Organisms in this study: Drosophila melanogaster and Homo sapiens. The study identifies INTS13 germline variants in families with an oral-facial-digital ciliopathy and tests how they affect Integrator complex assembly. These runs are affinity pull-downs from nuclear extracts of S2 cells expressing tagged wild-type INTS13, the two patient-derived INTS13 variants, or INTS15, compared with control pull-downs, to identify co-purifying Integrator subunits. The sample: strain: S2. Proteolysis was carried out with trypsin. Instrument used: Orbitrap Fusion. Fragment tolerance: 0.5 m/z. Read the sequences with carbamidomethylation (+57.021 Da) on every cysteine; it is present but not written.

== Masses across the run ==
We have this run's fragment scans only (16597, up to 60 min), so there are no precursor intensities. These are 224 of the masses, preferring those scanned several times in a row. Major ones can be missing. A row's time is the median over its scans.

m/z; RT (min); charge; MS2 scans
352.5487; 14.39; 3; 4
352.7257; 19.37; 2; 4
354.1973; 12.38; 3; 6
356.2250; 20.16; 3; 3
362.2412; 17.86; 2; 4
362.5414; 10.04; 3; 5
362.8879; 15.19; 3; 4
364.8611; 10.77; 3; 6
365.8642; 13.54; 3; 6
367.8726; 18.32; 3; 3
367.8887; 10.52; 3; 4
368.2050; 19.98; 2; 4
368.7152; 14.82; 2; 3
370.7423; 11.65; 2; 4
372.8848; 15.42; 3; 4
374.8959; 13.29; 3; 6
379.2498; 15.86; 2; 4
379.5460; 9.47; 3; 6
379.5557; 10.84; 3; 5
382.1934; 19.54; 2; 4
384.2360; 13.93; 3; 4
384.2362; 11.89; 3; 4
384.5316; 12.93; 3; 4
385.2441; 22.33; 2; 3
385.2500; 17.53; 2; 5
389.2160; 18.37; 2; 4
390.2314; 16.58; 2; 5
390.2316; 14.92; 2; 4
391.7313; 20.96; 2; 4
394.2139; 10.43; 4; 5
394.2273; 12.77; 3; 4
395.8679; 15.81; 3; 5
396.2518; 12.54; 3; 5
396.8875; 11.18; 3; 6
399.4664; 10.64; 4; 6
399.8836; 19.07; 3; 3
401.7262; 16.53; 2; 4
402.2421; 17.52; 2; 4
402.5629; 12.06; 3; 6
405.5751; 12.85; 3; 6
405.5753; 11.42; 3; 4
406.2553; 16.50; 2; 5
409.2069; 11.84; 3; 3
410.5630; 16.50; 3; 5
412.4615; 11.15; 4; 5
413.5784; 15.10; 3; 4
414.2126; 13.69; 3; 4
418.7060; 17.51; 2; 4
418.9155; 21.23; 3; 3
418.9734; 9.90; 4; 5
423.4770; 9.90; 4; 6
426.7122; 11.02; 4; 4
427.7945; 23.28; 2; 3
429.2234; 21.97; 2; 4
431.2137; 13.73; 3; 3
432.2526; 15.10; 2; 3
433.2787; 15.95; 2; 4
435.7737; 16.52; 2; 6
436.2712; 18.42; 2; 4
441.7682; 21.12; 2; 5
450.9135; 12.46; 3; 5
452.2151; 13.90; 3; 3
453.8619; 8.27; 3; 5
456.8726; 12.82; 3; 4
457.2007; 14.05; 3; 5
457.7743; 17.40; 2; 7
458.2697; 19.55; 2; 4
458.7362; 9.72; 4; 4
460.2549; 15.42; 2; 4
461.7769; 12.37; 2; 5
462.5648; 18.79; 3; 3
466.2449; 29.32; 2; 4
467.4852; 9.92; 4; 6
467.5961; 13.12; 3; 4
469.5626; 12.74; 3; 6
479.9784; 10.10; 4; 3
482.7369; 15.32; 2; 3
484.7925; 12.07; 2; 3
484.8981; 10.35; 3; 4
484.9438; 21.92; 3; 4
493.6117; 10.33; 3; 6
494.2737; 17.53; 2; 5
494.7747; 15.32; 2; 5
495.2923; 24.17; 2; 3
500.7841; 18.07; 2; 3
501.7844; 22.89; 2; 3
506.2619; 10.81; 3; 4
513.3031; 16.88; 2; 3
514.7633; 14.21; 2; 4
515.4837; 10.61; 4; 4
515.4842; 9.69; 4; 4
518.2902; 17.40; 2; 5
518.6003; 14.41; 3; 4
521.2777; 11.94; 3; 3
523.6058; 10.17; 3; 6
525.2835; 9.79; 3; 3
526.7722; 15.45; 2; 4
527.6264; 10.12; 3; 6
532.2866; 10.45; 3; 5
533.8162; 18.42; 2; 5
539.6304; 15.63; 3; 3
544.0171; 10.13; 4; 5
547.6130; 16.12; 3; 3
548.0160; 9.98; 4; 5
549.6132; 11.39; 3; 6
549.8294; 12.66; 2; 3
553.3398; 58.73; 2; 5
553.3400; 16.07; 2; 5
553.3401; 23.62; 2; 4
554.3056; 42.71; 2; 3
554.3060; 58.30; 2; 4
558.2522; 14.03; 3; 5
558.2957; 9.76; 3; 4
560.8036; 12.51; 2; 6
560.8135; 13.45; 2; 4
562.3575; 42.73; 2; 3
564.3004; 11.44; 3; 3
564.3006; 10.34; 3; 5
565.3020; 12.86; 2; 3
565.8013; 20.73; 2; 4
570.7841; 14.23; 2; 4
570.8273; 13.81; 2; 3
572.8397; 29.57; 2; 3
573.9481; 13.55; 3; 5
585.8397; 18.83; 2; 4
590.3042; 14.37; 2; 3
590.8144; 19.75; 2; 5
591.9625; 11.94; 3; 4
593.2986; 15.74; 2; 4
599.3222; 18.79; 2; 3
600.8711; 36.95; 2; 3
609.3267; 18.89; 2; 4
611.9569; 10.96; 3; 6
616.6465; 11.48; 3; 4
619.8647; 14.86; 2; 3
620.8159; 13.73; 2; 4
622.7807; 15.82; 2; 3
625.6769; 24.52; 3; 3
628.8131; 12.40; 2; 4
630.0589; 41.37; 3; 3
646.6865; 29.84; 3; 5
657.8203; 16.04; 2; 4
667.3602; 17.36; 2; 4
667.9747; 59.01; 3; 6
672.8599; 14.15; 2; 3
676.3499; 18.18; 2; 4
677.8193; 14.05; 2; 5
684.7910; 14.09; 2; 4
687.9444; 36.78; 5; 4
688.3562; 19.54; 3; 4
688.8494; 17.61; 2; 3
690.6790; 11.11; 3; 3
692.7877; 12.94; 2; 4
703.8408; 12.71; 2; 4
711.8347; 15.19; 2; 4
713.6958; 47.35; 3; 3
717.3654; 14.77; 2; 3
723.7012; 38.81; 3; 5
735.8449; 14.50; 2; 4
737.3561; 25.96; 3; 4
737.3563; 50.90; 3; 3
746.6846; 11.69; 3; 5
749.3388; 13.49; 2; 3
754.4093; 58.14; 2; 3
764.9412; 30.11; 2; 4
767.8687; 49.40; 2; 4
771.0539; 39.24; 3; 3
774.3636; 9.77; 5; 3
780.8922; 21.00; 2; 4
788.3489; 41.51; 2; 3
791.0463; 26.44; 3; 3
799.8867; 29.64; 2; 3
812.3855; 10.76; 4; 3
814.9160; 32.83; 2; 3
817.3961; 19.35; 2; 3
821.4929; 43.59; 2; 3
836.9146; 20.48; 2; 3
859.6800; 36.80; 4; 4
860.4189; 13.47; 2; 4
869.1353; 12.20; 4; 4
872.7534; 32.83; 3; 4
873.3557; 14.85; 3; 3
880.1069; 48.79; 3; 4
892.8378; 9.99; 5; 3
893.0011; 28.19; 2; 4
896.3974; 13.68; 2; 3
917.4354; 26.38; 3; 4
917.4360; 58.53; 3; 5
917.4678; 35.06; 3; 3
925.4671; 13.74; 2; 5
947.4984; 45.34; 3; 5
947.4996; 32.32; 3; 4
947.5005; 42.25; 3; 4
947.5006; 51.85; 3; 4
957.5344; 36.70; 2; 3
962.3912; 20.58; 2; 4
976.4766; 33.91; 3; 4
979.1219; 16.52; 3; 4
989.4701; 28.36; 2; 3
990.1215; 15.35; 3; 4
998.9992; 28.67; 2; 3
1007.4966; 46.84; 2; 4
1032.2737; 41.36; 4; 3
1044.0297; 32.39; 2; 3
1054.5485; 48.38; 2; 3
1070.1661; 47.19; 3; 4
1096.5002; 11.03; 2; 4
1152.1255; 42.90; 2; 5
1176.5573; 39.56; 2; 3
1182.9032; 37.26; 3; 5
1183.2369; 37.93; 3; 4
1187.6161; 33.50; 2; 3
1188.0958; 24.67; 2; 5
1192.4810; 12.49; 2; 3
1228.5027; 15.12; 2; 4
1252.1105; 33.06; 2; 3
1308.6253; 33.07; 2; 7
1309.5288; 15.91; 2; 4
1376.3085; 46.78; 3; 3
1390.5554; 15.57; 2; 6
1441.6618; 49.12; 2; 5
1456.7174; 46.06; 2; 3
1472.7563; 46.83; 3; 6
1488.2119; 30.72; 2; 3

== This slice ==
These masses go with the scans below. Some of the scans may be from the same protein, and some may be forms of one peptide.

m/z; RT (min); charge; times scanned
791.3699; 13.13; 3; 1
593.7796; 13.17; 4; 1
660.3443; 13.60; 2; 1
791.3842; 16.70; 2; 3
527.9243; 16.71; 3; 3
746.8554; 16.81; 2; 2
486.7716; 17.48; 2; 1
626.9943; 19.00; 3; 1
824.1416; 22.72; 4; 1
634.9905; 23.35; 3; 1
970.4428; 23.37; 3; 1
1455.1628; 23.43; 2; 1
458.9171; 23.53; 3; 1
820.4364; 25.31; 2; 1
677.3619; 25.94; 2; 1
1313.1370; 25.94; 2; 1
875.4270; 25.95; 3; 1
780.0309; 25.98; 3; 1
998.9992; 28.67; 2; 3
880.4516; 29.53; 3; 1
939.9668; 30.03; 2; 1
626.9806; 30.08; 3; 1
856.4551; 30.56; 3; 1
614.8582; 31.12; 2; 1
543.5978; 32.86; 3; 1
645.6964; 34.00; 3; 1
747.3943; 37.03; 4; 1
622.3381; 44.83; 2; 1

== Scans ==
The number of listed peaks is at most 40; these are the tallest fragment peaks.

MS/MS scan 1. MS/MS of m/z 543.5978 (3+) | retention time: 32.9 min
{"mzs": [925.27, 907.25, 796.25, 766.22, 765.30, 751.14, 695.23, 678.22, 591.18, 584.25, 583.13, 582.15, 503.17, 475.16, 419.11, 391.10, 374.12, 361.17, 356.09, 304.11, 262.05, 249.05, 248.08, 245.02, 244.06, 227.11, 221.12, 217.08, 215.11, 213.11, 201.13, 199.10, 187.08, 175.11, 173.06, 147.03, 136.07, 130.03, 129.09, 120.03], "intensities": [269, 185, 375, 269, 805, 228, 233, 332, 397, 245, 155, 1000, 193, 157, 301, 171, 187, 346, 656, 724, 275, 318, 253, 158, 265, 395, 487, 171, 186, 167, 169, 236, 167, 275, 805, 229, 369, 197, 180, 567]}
Match: SLFNEIETLYDER
Chance of being right: 99%
Other contenders: n/a
Source protein: Paired amphipathic helix protein Sin3a (Sin3A, A0A0B4K765)
Ion assignments: y4 582.15, a2 173.06, y2 304.11, immonium F 120.03, b5 591.18, y6 796.25, immonium Y 136.07, y5-NH3 678.22, y3 419.11, y1 175.11, y7 925.27, y9++ 584.25, y5 695.23, b2 201.13, y4 M+1 583.13

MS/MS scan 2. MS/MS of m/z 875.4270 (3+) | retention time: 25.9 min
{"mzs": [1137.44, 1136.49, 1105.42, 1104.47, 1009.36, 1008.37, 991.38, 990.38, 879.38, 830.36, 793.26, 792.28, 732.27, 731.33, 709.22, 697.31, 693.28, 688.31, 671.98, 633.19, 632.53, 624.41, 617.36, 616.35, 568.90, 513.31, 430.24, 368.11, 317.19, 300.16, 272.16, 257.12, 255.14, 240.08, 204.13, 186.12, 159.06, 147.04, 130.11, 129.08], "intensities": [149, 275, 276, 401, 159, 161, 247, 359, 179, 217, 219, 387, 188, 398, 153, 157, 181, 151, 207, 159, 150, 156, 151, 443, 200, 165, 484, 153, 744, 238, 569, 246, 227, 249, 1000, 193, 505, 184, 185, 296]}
Match: WLQQHVSEQQQQNCVDWLLGK
Chance of being right: 99%
Other contenders: n/a
Source protein: Paired amphipathic helix protein Sin3a (Sin3A, A0A0B4K765)
Ion assignments: y2 204.13, y3 317.19, a2 272.16, immonium W 159.06, y4 430.24, y5 616.35, y9 1104.47, y6 731.33, b6 792.28, y8 990.38, y1-H2O 129.08, y9 M+1 1105.42, b9 1136.49, b2 300.16, b6 M+1 793.26, y7 830.36, y11-H2O++ 671.98, b9++ 568.90, y2-H2O 186.12, y6 M+1 732.27, y1 147.04, b5 693.28, b7 879.38, b8 1008.37, b10++ 633.19, b11++ 697.31, b11-NH3++ or b11-H2O++ 688.31, y5 M+1 617.36, b9 M+1 1137.44

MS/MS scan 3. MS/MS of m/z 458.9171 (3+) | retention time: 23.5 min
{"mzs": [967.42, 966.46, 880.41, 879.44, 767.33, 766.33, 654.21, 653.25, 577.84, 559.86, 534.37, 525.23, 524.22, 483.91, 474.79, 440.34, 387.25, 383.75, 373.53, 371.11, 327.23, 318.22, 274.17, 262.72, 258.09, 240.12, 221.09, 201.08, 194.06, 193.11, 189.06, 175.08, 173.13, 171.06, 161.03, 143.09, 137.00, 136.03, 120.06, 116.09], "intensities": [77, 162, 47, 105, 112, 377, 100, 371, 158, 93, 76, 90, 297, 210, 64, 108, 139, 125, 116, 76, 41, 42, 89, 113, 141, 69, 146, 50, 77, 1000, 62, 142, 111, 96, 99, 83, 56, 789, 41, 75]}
Match: GYSTSLLEHLVR
Chance of being right: 99%
Other contenders: n/a
Source protein: LD07342p (mip130, Q9W542)
Ion assignments: a2 193.11, immonium Y 136.03, y6 766.33, y5 653.25, y4 524.22, y8++ 483.91, y8 966.46, y10++ 577.84, b2 221.09, y1 175.08, y3 387.25, y6++ 383.75, y4++ 262.72, y6 M+1 767.33, y7++ 440.34, y7 879.44, y5 M+1 654.21, y4 M+1 525.23, y2 274.17, y8 M+1 967.42, y9++ 534.37, y8-H2O++ 474.79, y7 M+1 880.41, y5++ 327.23

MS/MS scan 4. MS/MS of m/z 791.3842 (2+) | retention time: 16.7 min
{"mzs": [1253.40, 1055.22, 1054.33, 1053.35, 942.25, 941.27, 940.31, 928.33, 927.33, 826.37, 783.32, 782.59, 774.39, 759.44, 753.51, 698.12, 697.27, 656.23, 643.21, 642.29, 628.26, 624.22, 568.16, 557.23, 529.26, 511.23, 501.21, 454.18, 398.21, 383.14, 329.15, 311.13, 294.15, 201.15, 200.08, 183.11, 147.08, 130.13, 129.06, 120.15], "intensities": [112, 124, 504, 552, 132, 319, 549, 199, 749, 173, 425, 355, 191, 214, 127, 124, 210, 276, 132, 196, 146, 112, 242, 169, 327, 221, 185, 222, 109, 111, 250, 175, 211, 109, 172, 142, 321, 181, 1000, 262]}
Match: KAESILNEENCFK
Chance of being right: 99%
Other contenders: n/a
Source protein: Paired amphipathic helix protein Sin3a (Sin3A, A0A0B4K765)
Ion assignments: y1-H2O 129.06, y8 1053.35, y7 940.31, precursor-NH3++ 783.32, precursor-H2O++ 782.59, b5 529.26, y1 147.08, y7 M+1 941.27, immonium F 120.15, b3 329.15, y4 568.16, y3 454.18, b5-H2O 511.23, y2 294.15, y5 697.27, b6 642.29, a5 501.21, b3-H2O 311.13, y6 826.37, b2 200.08, b2-NH3 183.11, y5 M+1 698.12, b4-H2O 398.21

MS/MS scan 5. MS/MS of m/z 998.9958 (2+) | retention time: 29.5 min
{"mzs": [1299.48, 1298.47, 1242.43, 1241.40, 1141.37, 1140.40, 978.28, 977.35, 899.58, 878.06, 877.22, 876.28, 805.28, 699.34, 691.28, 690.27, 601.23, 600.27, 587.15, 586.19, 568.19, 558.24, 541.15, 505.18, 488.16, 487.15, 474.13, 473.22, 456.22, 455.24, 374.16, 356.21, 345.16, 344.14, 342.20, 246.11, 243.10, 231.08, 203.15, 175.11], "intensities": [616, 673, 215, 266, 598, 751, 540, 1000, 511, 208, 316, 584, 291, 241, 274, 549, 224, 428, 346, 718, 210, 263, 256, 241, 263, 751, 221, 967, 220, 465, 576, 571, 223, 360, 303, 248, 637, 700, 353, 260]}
Match: VMIELLGTYTADNACVAR
Chance of being right: 99%
Other contenders: n/a
Source protein: Eukaryotic translation initiation factor 3 subunit M (eIF3m, Q7JVI3)
Ion assignments: y9 977.35, b4 473.22, y4-H2O 487.15, y10 1140.40, b5 586.19, b2 231.08, y12 1298.47, y12 M+1 1299.48, y10 M+1 1141.37, y8 876.28, y6 690.27, y9 M+1 978.28, b4-H2O 455.24, b3 344.14, a2 203.15, b5 M+1 587.15, y8 M+1 877.22, y7 805.28, y6 M+1 691.28, y11 1241.40, a5 or y5-H2O 558.24, y1 175.11, y2 246.11, y4 505.18, b6 699.34, y3 345.16, b4 M+1 474.13, y11 M+1 1242.43, b5-H2O 568.19

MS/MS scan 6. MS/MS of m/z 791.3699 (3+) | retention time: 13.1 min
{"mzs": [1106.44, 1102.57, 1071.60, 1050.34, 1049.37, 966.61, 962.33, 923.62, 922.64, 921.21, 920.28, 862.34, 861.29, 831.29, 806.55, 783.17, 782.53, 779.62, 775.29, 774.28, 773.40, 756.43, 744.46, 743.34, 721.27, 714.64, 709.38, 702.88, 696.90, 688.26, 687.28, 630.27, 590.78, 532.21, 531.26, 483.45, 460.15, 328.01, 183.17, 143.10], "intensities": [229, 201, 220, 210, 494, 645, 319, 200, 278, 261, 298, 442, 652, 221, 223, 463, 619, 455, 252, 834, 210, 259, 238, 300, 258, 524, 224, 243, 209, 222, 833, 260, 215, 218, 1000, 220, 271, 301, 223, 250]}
Match: DDPLSSHKEEGAGSTSSGVATSPR
Chance of being right: 99%
Other contenders: n/a
Source protein: Paired amphipathic helix protein Sin3a (Sin3A, A0A0B4K765)
Ion assignments: y5 531.26, y8 774.28, y7 687.28, y9 861.29, y20++ 966.61, y22+++ 714.64, y11 1049.37, y9 M+1 862.34, y10 962.33, b3 328.01, y4 460.15, y6 630.27, b15++ 756.43, y8 M+1 775.29, y12 1106.44, y7 M+1 688.26, y22++ 1071.60, y5 M+1 532.21, y11 M+1 1050.34, b14-H2O++ 696.90

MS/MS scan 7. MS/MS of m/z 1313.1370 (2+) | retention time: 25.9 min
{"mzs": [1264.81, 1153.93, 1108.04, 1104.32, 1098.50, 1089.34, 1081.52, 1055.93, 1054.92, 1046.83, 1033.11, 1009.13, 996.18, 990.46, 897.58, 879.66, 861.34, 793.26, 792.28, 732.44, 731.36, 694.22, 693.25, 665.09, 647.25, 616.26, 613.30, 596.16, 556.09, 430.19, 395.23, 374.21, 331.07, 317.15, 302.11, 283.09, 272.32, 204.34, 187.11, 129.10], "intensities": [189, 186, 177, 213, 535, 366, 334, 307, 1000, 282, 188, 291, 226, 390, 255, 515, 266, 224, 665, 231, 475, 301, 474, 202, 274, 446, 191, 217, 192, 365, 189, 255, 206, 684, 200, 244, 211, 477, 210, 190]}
Match: WLQQHVSEQQQQNCVDWLLGK with an M+1 precursor
Chance of being right: 95%
Other contenders: n/a
Source protein: Paired amphipathic helix protein Sin3a (Sin3A, A0A0B4K765)
Ion assignments: y3 317.15, b6 792.28, y6 731.36, b5 693.25, y5 616.26, y8 990.46, y4 430.19, b7-H2O 861.34, b2-NH3 283.09, y6 M+1 732.44, b6 M+1 793.26, y2-NH3 187.11, b4 556.09, y1-H2O 129.10

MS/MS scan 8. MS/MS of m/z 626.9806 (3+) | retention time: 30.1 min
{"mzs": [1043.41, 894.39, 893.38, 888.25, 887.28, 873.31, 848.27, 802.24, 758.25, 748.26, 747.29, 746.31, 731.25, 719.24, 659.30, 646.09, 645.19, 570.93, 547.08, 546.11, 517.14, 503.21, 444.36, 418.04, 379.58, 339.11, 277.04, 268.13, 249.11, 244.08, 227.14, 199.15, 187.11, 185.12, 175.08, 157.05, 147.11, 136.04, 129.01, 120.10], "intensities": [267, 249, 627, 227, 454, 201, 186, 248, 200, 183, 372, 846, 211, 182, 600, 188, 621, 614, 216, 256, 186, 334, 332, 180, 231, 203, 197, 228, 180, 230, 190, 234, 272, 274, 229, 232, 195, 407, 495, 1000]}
Match: QCEQVLEVFSGVDQLK
Chance of being right: 98%
Other contenders: n/a
Source protein: Eukaryotic translation initiation factor 3 subunit M (eIF3m, Q7JVI3)
Ion assignments: immonium F 120.10, y7 746.31, y8 893.38, b5 645.19, y6 659.30, y1-H2O 129.01, b7 887.28, y7 M+1 747.29, y4 503.21, b7++ 444.36, b4 546.11, y8 M+1 894.39, b6++ 379.58, b7 M+1 888.25, y13++ 731.25, b6 758.25, y1 147.11, b5 M+1 646.09, b3 418.04

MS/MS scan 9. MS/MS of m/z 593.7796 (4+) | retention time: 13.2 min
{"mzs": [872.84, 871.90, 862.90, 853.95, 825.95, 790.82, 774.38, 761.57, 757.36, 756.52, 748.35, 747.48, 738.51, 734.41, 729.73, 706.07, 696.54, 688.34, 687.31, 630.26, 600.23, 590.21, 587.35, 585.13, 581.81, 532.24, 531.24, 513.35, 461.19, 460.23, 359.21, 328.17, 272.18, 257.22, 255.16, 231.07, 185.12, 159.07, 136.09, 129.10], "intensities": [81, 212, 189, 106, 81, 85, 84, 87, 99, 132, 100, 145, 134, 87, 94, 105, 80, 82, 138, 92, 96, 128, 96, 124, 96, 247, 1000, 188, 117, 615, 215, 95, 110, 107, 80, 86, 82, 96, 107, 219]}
The same neutral mass as scan 6, in a different charge state and at about the same time. Recurring here: that scan's b3, b15++, y4, y5, y6, y7 and y8.
Match: DDPLSSHKEEGAGSTSSGVATSPR
Chance of being right: 90%
Other contenders: n/a
Source protein: Paired amphipathic helix protein Sin3a (Sin3A, A0A0B4K765)
Ion assignments: y5 531.24, y4 460.23, y5 M+1 532.24, y3 359.21, b18++ 871.90, b18-H2O++ 862.90, y7 687.31, b15++ 756.52, y4 M+1 461.19, y2 272.18, b14++ 706.07, b3 328.17, y6 630.26, b2 231.07, b16-H2O++ 790.82, y8 774.38, y7 M+1 688.34, y2-NH3 255.16, b14-H2O++ 696.54

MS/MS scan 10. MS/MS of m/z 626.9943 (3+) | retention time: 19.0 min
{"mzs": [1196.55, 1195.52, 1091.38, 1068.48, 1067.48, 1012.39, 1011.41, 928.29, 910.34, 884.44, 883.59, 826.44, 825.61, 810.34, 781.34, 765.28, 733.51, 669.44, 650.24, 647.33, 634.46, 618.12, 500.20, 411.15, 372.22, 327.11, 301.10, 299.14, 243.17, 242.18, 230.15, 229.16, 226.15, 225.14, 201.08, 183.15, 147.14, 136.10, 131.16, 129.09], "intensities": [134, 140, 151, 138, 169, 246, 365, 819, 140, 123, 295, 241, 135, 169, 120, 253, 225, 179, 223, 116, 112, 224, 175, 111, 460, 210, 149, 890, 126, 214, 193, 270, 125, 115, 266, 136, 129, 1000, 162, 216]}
Match: IDGGAGAAAGAGSLYFKPQK
Chance of being right: 99%
Other contenders: n/a
Source protein: LD07342p (mip130, Q9W542)
Ion assignments: immonium Y 136.10, y3 372.22, y19++ 883.59, b2 229.16, a2 201.08, y15++ 733.51, y13++ 669.44, y4 500.20, y6 810.34, y9 1067.48, y11 1195.52, y9 M+1 1068.48, y11 M+1 1196.55, y1 147.14, y5 647.33

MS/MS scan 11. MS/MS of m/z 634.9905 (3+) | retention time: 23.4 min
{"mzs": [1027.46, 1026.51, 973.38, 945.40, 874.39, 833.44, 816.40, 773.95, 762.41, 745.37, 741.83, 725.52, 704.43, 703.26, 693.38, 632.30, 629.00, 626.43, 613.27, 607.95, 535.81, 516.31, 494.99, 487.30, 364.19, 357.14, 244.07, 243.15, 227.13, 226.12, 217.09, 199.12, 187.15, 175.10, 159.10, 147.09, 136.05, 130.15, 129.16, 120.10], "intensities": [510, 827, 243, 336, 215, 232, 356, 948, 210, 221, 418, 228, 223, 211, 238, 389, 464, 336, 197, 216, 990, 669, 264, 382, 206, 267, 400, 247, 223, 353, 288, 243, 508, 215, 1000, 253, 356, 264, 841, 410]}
Match: QDLPNAM[Oxidation]TAAELTDKLR
Chance of being right: 99%
Other contenders: n/a
Source protein: ADP ribosylation factor 4 (Arf4, P40945)
Ion assignments: y14++ 773.95, y14+++ 516.31, precursor-H2O+++ 629.00, b2 244.07, y5 632.30, b2-H2O 226.12, y8 945.40, b3 357.14, y13++ 725.52, y6 745.37, y1 175.10, y7 874.39

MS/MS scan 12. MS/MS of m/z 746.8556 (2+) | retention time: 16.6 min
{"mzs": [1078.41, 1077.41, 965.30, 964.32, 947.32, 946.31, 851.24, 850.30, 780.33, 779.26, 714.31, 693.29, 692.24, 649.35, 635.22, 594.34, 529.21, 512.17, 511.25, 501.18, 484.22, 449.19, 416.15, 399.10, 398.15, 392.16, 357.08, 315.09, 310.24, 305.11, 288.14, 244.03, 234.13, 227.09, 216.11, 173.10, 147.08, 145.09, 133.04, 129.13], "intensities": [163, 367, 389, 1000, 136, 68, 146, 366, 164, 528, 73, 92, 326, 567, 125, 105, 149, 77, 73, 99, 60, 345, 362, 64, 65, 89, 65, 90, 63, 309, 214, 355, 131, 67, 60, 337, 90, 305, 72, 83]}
Match: TADQINASGWGSASK
Chance of being right: 99%
Other contenders: n/a
Source protein: Paired amphipathic helix protein Sin3a (Sin3A, A0A0B4K765)
Ion assignments: y10 964.32, y8 779.26, y10 M+1 965.30, y11 1077.41, y9 850.30, b4 416.15, y5 449.19, b2 173.10, y7 692.24, y3 305.11, a2 145.09, b3 or y3-NH3 288.14, y8 M+1 780.33, y11 M+1 1078.41, b5 529.21, y9 M+1 851.24, y10-NH3 947.32, y2 234.13, y6 635.22, y12-H2O++ 594.34, a5 501.18, y7 M+1 693.29, y1 147.08, y4 392.16, y1-H2O 129.13, b5-NH3 512.17, b5-H2O 511.25, b7 714.31, y10-H2O 946.31, b4-H2O 398.15, y2-H2O 216.11

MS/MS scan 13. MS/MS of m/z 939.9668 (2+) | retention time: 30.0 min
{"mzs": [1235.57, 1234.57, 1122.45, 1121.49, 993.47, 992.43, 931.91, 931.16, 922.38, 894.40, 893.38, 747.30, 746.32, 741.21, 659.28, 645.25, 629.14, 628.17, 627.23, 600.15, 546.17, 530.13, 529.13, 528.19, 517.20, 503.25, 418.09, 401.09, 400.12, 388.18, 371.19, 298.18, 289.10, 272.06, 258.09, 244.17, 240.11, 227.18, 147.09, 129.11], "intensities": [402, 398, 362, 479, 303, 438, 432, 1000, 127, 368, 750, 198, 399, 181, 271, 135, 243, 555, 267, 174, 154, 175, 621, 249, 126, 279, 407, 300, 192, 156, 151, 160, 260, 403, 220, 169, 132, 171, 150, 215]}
Same neutral mass as scan 8, in a different charge state and at about the same time. Shared peaks include scan 8's b3, b4, b5, y1, y4, y6, y7 and y8.
Match: QCEQVLEVFSGVDQLK
Chance of being right: 99%
Other contenders: n/a
Source protein: Eukaryotic translation initiation factor 3 subunit M (eIF3m, Q7JVI3)
Ion assignments: precursor-H2O++ 931.16, y8 893.38, b4-NH3 529.13, b5-NH3 628.17, y10 1121.49, y9 992.43, precursor-NH3++ 931.91, b3 418.09, b2-NH3 272.06, y7 746.32, y11 1234.57, y8 M+1 894.40, y10 M+1 1122.45, y9 M+1 993.47, b3-NH3 401.09, y4 503.25, y6 659.28, b5-H2O 627.23, b2 289.10, b4-H2O 528.19, b5-NH3 M+1 629.14, y1-H2O 129.11, y7 M+1 747.30, b3-H2O 400.12, b6-NH3 741.21, b4-NH3 M+1 530.13, y3 388.18, b4 546.17, y3-NH3 371.19, y1 147.09, b5 645.25

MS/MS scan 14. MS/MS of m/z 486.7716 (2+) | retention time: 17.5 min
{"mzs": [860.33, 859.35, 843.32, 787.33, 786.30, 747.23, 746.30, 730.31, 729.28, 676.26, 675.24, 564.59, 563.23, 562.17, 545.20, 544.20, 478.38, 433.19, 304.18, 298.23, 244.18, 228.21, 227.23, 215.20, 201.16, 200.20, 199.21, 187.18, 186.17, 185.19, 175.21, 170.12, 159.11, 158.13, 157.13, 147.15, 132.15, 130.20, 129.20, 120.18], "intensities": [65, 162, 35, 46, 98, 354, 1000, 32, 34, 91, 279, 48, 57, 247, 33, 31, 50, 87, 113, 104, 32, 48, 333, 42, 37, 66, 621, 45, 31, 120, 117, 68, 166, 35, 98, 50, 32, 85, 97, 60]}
Match: LLAIEEER
Chance of being right: 99%
Other contenders: n/a
Source protein: Paired amphipathic helix protein Sin3a (Sin3A, A0A0B4K765)
Ion assignments: y6 746.30, a2 199.21, y6 M+1 747.23, b2 227.23, y5 675.24, y4 562.17, y7 859.35, y1 175.21, y2 304.18, b3 298.23, y1-H2O 157.13, y5 M+1 676.26, y3 433.19, y7 M+1 860.33, y4 M+1 563.23, y6-NH3 729.28, y4-NH3 545.20, y4-H2O 544.20

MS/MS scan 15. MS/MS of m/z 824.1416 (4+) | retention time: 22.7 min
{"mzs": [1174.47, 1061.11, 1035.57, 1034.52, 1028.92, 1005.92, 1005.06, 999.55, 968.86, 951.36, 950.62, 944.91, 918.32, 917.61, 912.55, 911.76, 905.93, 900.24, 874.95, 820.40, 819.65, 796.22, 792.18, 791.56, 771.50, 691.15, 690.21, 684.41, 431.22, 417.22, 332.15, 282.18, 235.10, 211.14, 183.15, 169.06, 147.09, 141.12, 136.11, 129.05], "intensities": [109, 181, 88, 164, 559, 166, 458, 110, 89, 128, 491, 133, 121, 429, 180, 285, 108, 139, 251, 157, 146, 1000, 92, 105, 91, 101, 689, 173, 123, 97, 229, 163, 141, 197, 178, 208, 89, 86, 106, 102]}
Match: LPAYVQFYEDHREFVNSQGLNHEQNMK
Chance of being right: 99%
Other contenders: n/a
Source protein: Eukaryotic translation initiation factor 3 subunit M (eIF3m, Q7JVI3)
Ion assignments: y17+++ 690.21, y25+++ 1028.92, y23+++ 950.62, b16++ or y24+++ 1005.06, y22+++ 917.61, y21+++ 874.95, b2 211.14, y26+++ 1061.11, a2 183.15, y17++ 1034.52, b3 282.18, y7 900.24, immonium Y 136.11, y1-H2O 129.05, a4 417.22, y19+++ 771.50, y1 147.09

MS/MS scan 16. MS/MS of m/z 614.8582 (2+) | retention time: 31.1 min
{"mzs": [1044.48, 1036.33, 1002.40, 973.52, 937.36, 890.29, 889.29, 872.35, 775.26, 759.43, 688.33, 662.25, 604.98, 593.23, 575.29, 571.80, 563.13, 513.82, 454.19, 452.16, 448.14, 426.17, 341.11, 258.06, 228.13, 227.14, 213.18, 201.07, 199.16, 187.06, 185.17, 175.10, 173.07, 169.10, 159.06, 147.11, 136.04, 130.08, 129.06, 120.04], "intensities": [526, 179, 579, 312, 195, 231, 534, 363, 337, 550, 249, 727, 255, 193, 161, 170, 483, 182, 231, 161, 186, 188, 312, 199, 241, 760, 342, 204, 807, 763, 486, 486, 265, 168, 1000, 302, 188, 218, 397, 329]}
Match: LLLNLVDCLR
Chance of being right: 99%
Other contenders: n/a
Source protein: Transcription-associated protein 1 (Nipped-A, Q8I8U7) (or a close relative)
Ion assignments: a2 199.16, b2 227.14, y5 662.25, y8 1002.40, y7 889.29, y1 175.10, y4 563.13, y6 775.26, y7 M+1 890.29, b4 454.19, a4 426.17, y3 448.14

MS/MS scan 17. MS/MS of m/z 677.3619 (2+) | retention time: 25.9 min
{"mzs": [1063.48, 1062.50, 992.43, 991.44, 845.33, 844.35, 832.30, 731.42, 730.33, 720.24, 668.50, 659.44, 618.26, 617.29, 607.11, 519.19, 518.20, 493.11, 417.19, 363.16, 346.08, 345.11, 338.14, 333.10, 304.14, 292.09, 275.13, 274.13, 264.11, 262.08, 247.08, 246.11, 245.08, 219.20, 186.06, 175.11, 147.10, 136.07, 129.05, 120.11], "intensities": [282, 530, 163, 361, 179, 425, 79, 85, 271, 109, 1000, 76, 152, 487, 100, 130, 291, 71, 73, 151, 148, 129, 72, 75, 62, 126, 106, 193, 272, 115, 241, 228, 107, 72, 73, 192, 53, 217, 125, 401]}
Match: QYAFNIVTIER
Chance of being right: 99%
Other contenders: n/a
Source protein: LD07342p (mip130, Q9W542)
Ion assignments: precursor-H2O++ 668.50, y9 1062.50, y5 617.29, y7 844.35, immonium F 120.11, y8 991.44, y4 518.20, y9 M+1 1063.48, a2 264.11, y6 730.33, immonium Y 136.07, b2-H2O 274.13, y1 175.11, y7 M+1 845.33, y8 M+1 992.43, y5 M+1 618.26, b3 363.16, b3-NH3 346.08, y4 M+1 519.19, b3-H2O 345.11, b2 292.09, b6-NH3 720.24, b5-NH3 607.11, y6 M+1 731.42, y3 417.19, b4-NH3 493.11, y2 304.14

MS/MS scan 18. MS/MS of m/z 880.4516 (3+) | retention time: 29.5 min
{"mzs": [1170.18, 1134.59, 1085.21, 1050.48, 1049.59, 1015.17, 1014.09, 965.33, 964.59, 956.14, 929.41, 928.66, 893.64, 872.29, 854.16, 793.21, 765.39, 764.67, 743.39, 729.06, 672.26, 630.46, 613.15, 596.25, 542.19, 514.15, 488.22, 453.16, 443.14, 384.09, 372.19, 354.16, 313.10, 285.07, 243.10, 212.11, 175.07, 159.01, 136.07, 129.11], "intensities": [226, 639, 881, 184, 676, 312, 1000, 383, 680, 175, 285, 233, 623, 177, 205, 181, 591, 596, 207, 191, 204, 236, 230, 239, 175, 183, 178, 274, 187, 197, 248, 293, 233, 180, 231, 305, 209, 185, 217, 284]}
Match: GTAAAVAAVAAAEEEANQAEAAALANKR
Chance of being right: 99%
Other contenders: n/a
Source protein: LD07342p (mip130, Q9W542)
Ion assignments: y20++ 1014.09, y22++ 1085.21, y19++ 964.59, y21++ 1049.59, y23++ 1134.59, y17++ 893.64, b10-H2O 765.39, b3-H2O 212.11, b5-H2O 354.16, y18++ 929.41, b6-H2O 453.16, b5 372.19, y17+++ or b8-NH3 596.25, b8 613.15, y24++ 1170.18, y1 175.07, y7 743.39, b11 854.16, y6 672.26, y14++ 729.06, a6 443.14, b2 159.01, a7 514.15, y15++ 793.21, y2-H2O 285.07, y4 488.22, b7 542.19

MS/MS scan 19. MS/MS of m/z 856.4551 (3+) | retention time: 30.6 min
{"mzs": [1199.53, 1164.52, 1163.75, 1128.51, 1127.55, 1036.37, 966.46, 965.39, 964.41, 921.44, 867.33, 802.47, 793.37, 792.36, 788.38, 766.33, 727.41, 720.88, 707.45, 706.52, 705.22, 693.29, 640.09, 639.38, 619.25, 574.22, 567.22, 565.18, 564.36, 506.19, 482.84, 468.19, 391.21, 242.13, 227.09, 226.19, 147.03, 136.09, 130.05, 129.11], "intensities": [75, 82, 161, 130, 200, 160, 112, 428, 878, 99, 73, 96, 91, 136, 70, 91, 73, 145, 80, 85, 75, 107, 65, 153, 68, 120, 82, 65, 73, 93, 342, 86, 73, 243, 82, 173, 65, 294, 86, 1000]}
Match: LKPKPEIQVEDYYPTFLDMLK
Chance of being right: 99%
Other contenders: n/a
Source protein: Paired amphipathic helix protein Sin3a (Sin3A, A0A0B4K765)
Ion assignments: y1-H2O 129.11, y8 964.41, y8 M+1 965.39, y8++ 482.84, immonium Y 136.09, b2 242.13, y9 1127.55, y19++ 1163.75, b11++ 639.38, b12++ 720.88, y9 M+1 1128.51, b6 693.29, b13++ 802.47, y4 506.19, y6 766.33, b8++ 468.19, y3 391.21, y7 867.33, b5 564.36, b7-H2O 788.38, y5 619.25, y1 147.03

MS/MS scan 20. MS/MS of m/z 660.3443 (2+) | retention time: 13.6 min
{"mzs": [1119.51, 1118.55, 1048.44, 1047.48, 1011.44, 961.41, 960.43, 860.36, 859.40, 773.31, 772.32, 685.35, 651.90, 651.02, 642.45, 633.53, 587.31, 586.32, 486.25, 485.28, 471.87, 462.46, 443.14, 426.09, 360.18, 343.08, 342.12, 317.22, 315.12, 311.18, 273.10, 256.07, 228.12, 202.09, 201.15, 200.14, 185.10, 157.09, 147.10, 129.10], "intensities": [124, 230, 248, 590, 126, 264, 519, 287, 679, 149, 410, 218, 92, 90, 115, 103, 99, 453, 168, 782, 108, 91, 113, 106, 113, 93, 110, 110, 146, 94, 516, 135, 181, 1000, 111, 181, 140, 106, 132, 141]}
Match: SNASTSSVTPAGIK
Chance of being right: 99%
Other contenders: n/a
Source protein: Paired amphipathic helix protein Sin3a (Sin3A, A0A0B4K765)
Ion assignments: b2 202.09, y5 485.28, y9 859.40, y11 1047.48, y10 960.43, b3 273.10, y6 586.32, y8 772.32, y9 M+1 860.36, y10 M+1 961.41, y11 M+1 1048.44, y12 1118.55, y7 685.35, y5 M+1 486.25, y8 M+1 773.31, y1-H2O 129.10, b2-NH3 185.10, b3-NH3 256.07, y1 147.10, y12 M+1 1119.51, b5-H2O 443.14, b4 360.18, b4-H2O 342.12, y3 317.22, y10-H2O++ 471.87, y6 M+1 587.31

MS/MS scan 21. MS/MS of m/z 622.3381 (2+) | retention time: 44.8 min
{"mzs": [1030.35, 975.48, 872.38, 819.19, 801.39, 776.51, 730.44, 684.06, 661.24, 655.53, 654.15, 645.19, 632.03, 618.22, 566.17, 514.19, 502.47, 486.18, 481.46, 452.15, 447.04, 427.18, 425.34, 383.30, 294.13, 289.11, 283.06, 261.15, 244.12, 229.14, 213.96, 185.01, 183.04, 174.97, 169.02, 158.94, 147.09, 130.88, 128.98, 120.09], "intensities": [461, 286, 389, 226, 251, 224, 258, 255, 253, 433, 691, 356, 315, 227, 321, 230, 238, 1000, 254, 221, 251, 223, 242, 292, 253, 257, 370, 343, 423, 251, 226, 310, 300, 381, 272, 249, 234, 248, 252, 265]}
Match: no confident match

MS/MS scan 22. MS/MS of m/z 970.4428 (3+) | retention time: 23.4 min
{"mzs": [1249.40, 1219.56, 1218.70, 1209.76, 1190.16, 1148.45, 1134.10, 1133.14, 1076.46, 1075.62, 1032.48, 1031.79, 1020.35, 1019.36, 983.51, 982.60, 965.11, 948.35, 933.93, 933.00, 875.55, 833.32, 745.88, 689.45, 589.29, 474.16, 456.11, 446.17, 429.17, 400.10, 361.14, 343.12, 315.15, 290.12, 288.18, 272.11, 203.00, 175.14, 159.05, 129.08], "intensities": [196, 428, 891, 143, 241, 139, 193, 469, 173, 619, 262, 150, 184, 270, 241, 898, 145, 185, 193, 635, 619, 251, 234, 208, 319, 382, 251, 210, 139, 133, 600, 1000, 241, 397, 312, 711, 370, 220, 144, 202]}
Match: SDSALGNDSVVDGSDIKTEADEDTAELR
Chance of being right: 99%
Other contenders: n/a
Source protein: Paired amphipathic helix protein Sin3a (Sin3A, A0A0B4K765)
Ion assignments: b4-H2O 343.12, y18++ 982.60, y23++ 1218.70, b3-H2O 272.11, y17++ 933.00, y16++ 875.55, y20++ 1075.62, b4 361.14, y21++ 1133.14, b3 290.12, b5 474.16, b2 203.00, y5 589.29, y2 288.18, y9 1019.36, y19++ 1032.48, b5-H2O 456.11, y7 833.32, y22++ 1190.16, y13++ 745.88, y1 175.14, a5 446.17, y12++ 689.45, y11 1249.40, y8 948.35, y9 M+1 1020.35, y10 1148.45, y3-NH3 400.10

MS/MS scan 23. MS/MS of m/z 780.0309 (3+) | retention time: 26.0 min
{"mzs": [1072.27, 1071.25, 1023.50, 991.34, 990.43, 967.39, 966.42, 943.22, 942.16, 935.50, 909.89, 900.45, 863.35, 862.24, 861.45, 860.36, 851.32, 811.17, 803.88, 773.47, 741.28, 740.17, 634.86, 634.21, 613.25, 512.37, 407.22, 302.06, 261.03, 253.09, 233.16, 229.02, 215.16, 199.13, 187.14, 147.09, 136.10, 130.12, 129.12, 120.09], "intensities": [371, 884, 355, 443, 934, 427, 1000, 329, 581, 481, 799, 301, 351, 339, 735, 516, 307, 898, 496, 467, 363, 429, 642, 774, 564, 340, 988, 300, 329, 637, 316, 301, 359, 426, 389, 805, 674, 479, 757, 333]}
Match: HDQEDDAMEPFGPHLVLPYK
Chance of being right: 99%
Other contenders: n/a
Source protein: Paired amphipathic helix protein Sin3a (Sin3A, A0A0B4K765)
Ion assignments: y8 or b17++ 966.42, y3 407.22, b7 811.17, b9 1071.25, y1 147.09, b16++ 909.89, y11++ 634.21, immonium Y 136.10, b2 253.09, b8 942.16, b15++ 860.36, b14++ 803.88, b6 740.17, b9 M+1 1072.27, y9 1023.50, y9++ 512.37, immonium F 120.09, b8 M+1 943.22

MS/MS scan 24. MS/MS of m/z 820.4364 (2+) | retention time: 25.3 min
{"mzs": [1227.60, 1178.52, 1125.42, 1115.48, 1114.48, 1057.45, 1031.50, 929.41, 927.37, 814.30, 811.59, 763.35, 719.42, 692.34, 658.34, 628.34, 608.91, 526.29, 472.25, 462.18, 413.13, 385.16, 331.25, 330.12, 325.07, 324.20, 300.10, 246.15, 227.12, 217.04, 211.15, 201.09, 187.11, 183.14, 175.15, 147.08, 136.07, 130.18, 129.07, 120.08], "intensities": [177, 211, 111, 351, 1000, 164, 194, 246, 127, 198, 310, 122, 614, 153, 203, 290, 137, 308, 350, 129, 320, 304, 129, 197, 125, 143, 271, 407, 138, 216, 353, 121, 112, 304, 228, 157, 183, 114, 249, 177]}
Match: SDPLLGQDSVGVSPIR
Chance of being right: 99%
Other contenders: n/a
Source protein: LD07342p (mip130, Q9W542)
Ion assignments: y11 1114.48, y14++ 719.42, y11 M+1 1115.48, y4 472.25, b4 413.13, precursor-H2O++ 811.59, b5 526.29, y3 385.16, y6 628.34, b3 300.10, y9 929.41, y1 175.15, y8 814.30, y12 1227.60, y10 1057.45

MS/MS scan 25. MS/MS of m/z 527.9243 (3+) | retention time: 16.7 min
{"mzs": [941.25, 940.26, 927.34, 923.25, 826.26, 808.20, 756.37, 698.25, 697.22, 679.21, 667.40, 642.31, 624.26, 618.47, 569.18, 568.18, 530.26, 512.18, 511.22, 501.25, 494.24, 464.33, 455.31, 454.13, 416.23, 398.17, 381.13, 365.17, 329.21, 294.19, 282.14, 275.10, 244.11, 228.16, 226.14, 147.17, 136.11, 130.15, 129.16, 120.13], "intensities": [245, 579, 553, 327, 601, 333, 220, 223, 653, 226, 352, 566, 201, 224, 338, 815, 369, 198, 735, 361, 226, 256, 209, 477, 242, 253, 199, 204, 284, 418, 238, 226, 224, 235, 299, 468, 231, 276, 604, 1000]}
The same neutral mass as scan 4, in a different charge state and at about the same time. Recurring here: scan 4's b6, y1, y2, y3, y4, y5, y6 and y7.
Match: KAESILNEENCFK
Chance of being right: 99%
Other contenders: n/a
Source protein: Paired amphipathic helix protein Sin3a (Sin3A, A0A0B4K765)
Ion assignments: immonium F 120.13, y4 568.18, b5-H2O 511.22, y5 697.22, y6 826.26, y7 940.26, b6 642.31, y3 454.13, y1 147.17, y2 294.19, y4 M+1 569.18, b3 329.21, b4-H2O 398.17, y7 M+1 941.25, b4 416.23, y5-H2O 679.21, y10-H2O++ 618.47, y5 M+1 698.25, b7 756.37, b6-H2O 624.26

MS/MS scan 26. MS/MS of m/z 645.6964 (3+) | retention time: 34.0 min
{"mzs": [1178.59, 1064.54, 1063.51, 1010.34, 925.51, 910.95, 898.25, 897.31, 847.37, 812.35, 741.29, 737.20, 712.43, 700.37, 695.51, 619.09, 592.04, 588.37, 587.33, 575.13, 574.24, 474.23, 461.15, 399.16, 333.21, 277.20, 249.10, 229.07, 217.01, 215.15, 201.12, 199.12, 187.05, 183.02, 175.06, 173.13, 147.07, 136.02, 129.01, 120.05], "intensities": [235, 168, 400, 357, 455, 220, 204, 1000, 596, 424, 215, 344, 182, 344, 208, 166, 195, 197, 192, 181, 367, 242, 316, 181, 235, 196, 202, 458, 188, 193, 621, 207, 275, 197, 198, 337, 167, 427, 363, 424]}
Match: KITLAVDALICYLQASR
Chance of being right: 99%
Other contenders: n/a
Source protein: Transcription-associated protein 1 (Nipped-A, Q8I8U7)
Ion assignments: y7 897.31, y15++ 847.37, b4++ 229.07, b9 925.51, immonium Y 136.02, b8 812.35, y5 574.24, y8 1010.34, y6 737.20, y4 461.15, y3 333.21, b7 741.29, y7 M+1 898.25, y1 175.06, y5 M+1 575.13

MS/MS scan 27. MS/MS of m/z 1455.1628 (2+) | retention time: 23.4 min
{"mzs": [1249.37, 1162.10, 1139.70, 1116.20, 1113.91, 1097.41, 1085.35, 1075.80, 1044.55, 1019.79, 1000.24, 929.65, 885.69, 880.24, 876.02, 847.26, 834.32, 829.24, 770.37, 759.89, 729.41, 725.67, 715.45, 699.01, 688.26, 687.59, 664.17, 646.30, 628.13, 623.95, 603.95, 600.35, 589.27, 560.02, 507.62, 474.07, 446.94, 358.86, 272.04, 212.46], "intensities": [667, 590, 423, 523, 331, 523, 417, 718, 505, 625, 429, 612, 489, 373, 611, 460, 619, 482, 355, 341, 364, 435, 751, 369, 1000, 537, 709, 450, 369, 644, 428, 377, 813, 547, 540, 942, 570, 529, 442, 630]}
The same neutral mass as scan 22, at another charge and at about the same time. Shared peaks include that scan's b5, y5 and y11.
Match: SDSALGNDSVVDGSDIKTEADEDTAELR
Chance of being right: 60%
Other contenders: n/a
Source protein: Paired amphipathic helix protein Sin3a (Sin3A, A0A0B4K765), if the peptide is right
Ion assignments: b5 474.07, y5 589.27, y11 1249.37, b9-H2O 829.24, b9 847.26, b3-H2O 272.04, b7-NH3 628.13

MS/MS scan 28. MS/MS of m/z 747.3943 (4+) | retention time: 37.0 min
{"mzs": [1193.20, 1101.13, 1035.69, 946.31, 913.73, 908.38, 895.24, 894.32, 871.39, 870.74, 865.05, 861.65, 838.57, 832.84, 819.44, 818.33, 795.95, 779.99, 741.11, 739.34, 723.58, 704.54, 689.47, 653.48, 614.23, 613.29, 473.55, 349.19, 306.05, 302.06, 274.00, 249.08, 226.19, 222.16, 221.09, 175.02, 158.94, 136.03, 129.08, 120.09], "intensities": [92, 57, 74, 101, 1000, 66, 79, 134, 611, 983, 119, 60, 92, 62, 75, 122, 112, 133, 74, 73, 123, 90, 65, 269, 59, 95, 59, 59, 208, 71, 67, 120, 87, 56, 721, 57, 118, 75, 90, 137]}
Match: TFGAPQWEQLRDLLQAWKENLSTVR
Chance of being right: 99%
Other contenders: n/a
Source protein: Eukaryotic translation initiation factor 3 subunit M (eIF3m, Q7JVI3)
Ion assignments: y23+++ 913.73, y21+++ 870.74, a2 221.09, b3 306.05, immonium F 120.09, y7 818.33, b2 249.08, y21-H2O+++ or y21-NH3+++ 865.05, immonium W 158.94, y19+++ 795.95, y8 946.31, y19++ 1193.20, y20+++ 838.57, y17++ 1035.69, y2 274.00, y6 689.47, y8++ 473.55, a4 349.19, y1 175.02

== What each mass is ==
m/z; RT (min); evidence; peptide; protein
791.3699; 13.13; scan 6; DDPLSSHKEEGAGSTSSGVATSPR; Sin3A
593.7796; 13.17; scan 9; DDPLSSHKEEGAGSTSSGVATSPR; Sin3A
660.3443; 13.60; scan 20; SNASTSSVTPAGIK; Sin3A
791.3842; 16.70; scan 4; KAESILNEENCFK; Sin3A
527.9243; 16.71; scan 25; KAESILNEENCFK; Sin3A
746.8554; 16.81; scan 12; TADQINASGWGSASK; Sin3A
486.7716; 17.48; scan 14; LLAIEEER; Sin3A
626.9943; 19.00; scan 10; IDGGAGAAAGAGSLYFKPQK; mip130
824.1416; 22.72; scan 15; LPAYVQFYEDHREFVNSQGLNHEQNMK; eIF3m
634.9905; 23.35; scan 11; QDLPNAM[Oxidation]TAAELTDKLR; Arf4
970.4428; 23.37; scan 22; SDSALGNDSVVDGSDIKTEADEDTAELR; Sin3A
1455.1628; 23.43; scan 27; SDSALGNDSVVDGSDIKTEADEDTAELR (uncertain); Sin3A, if the peptide is right
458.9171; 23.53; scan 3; GYSTSLLEHLVR; mip130
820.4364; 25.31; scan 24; SDPLLGQDSVGVSPIR; mip130
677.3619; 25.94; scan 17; QYAFNIVTIER; mip130
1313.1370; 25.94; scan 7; WLQQHVSEQQQQNCVDWLLGK with an M+1 precursor; Sin3A
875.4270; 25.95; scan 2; WLQQHVSEQQQQNCVDWLLGK; Sin3A
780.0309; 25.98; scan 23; HDQEDDAMEPFGPHLVLPYK; Sin3A
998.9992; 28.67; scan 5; VMIELLGTYTADNACVAR; eIF3m
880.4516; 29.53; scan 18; GTAAAVAAVAAAEEEANQAEAAALANKR; mip130
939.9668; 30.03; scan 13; QCEQVLEVFSGVDQLK; eIF3m
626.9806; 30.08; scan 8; QCEQVLEVFSGVDQLK; eIF3m
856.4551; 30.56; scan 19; LKPKPEIQVEDYYPTFLDMLK; Sin3A
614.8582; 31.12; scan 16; LLLNLVDCLR; Nipped-A (or a close relative)
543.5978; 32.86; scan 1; SLFNEIETLYDER; Sin3A
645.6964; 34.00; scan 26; KITLAVDALICYLQASR; Nipped-A
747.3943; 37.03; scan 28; TFGAPQWEQLRDLLQAWKENLSTVR; eIF3m
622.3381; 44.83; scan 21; not assigned; -

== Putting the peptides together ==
- Scans 1, 2, 4, 6, 7, 9, 12, 14, 19, 20, 22, 23 and 25: 10 peptides of Paired amphipathic helix protein Sin3a (Sin3A, A0A0B4K765). These scans cover residues 1235-1267, 1364-1377, 1435-1458, 1531-1538, 1553-1573, 1659-1671, 1725-1752 and 1912-1947 of its 2066 residues. Scan 27 may belong here too.
- Scans 3, 10, 17, 18 and 24: 5 peptides of LD07342p (mip130, Q9W542). These scans cover residues 257-284, 513-532, 552-567, 575-586 and 636-646 of its 986 residues.
- Scans 5, 8, 13, 15 and 28: 4 peptides of Eukaryotic translation initiation factor 3 subunit M (eIF3m, Q7JVI3). These scans cover residues 135-150, 185-202, 250-276 and 342-366 of its 387 residues.
- Scans 16 and 26: 2 peptides of Transcription-associated protein 1 (Nipped-A, Q8I8U7). These scans cover residues 415-424 and 3070-3086 of its 3790 residues. 1 of the peptides could also come from a close relative.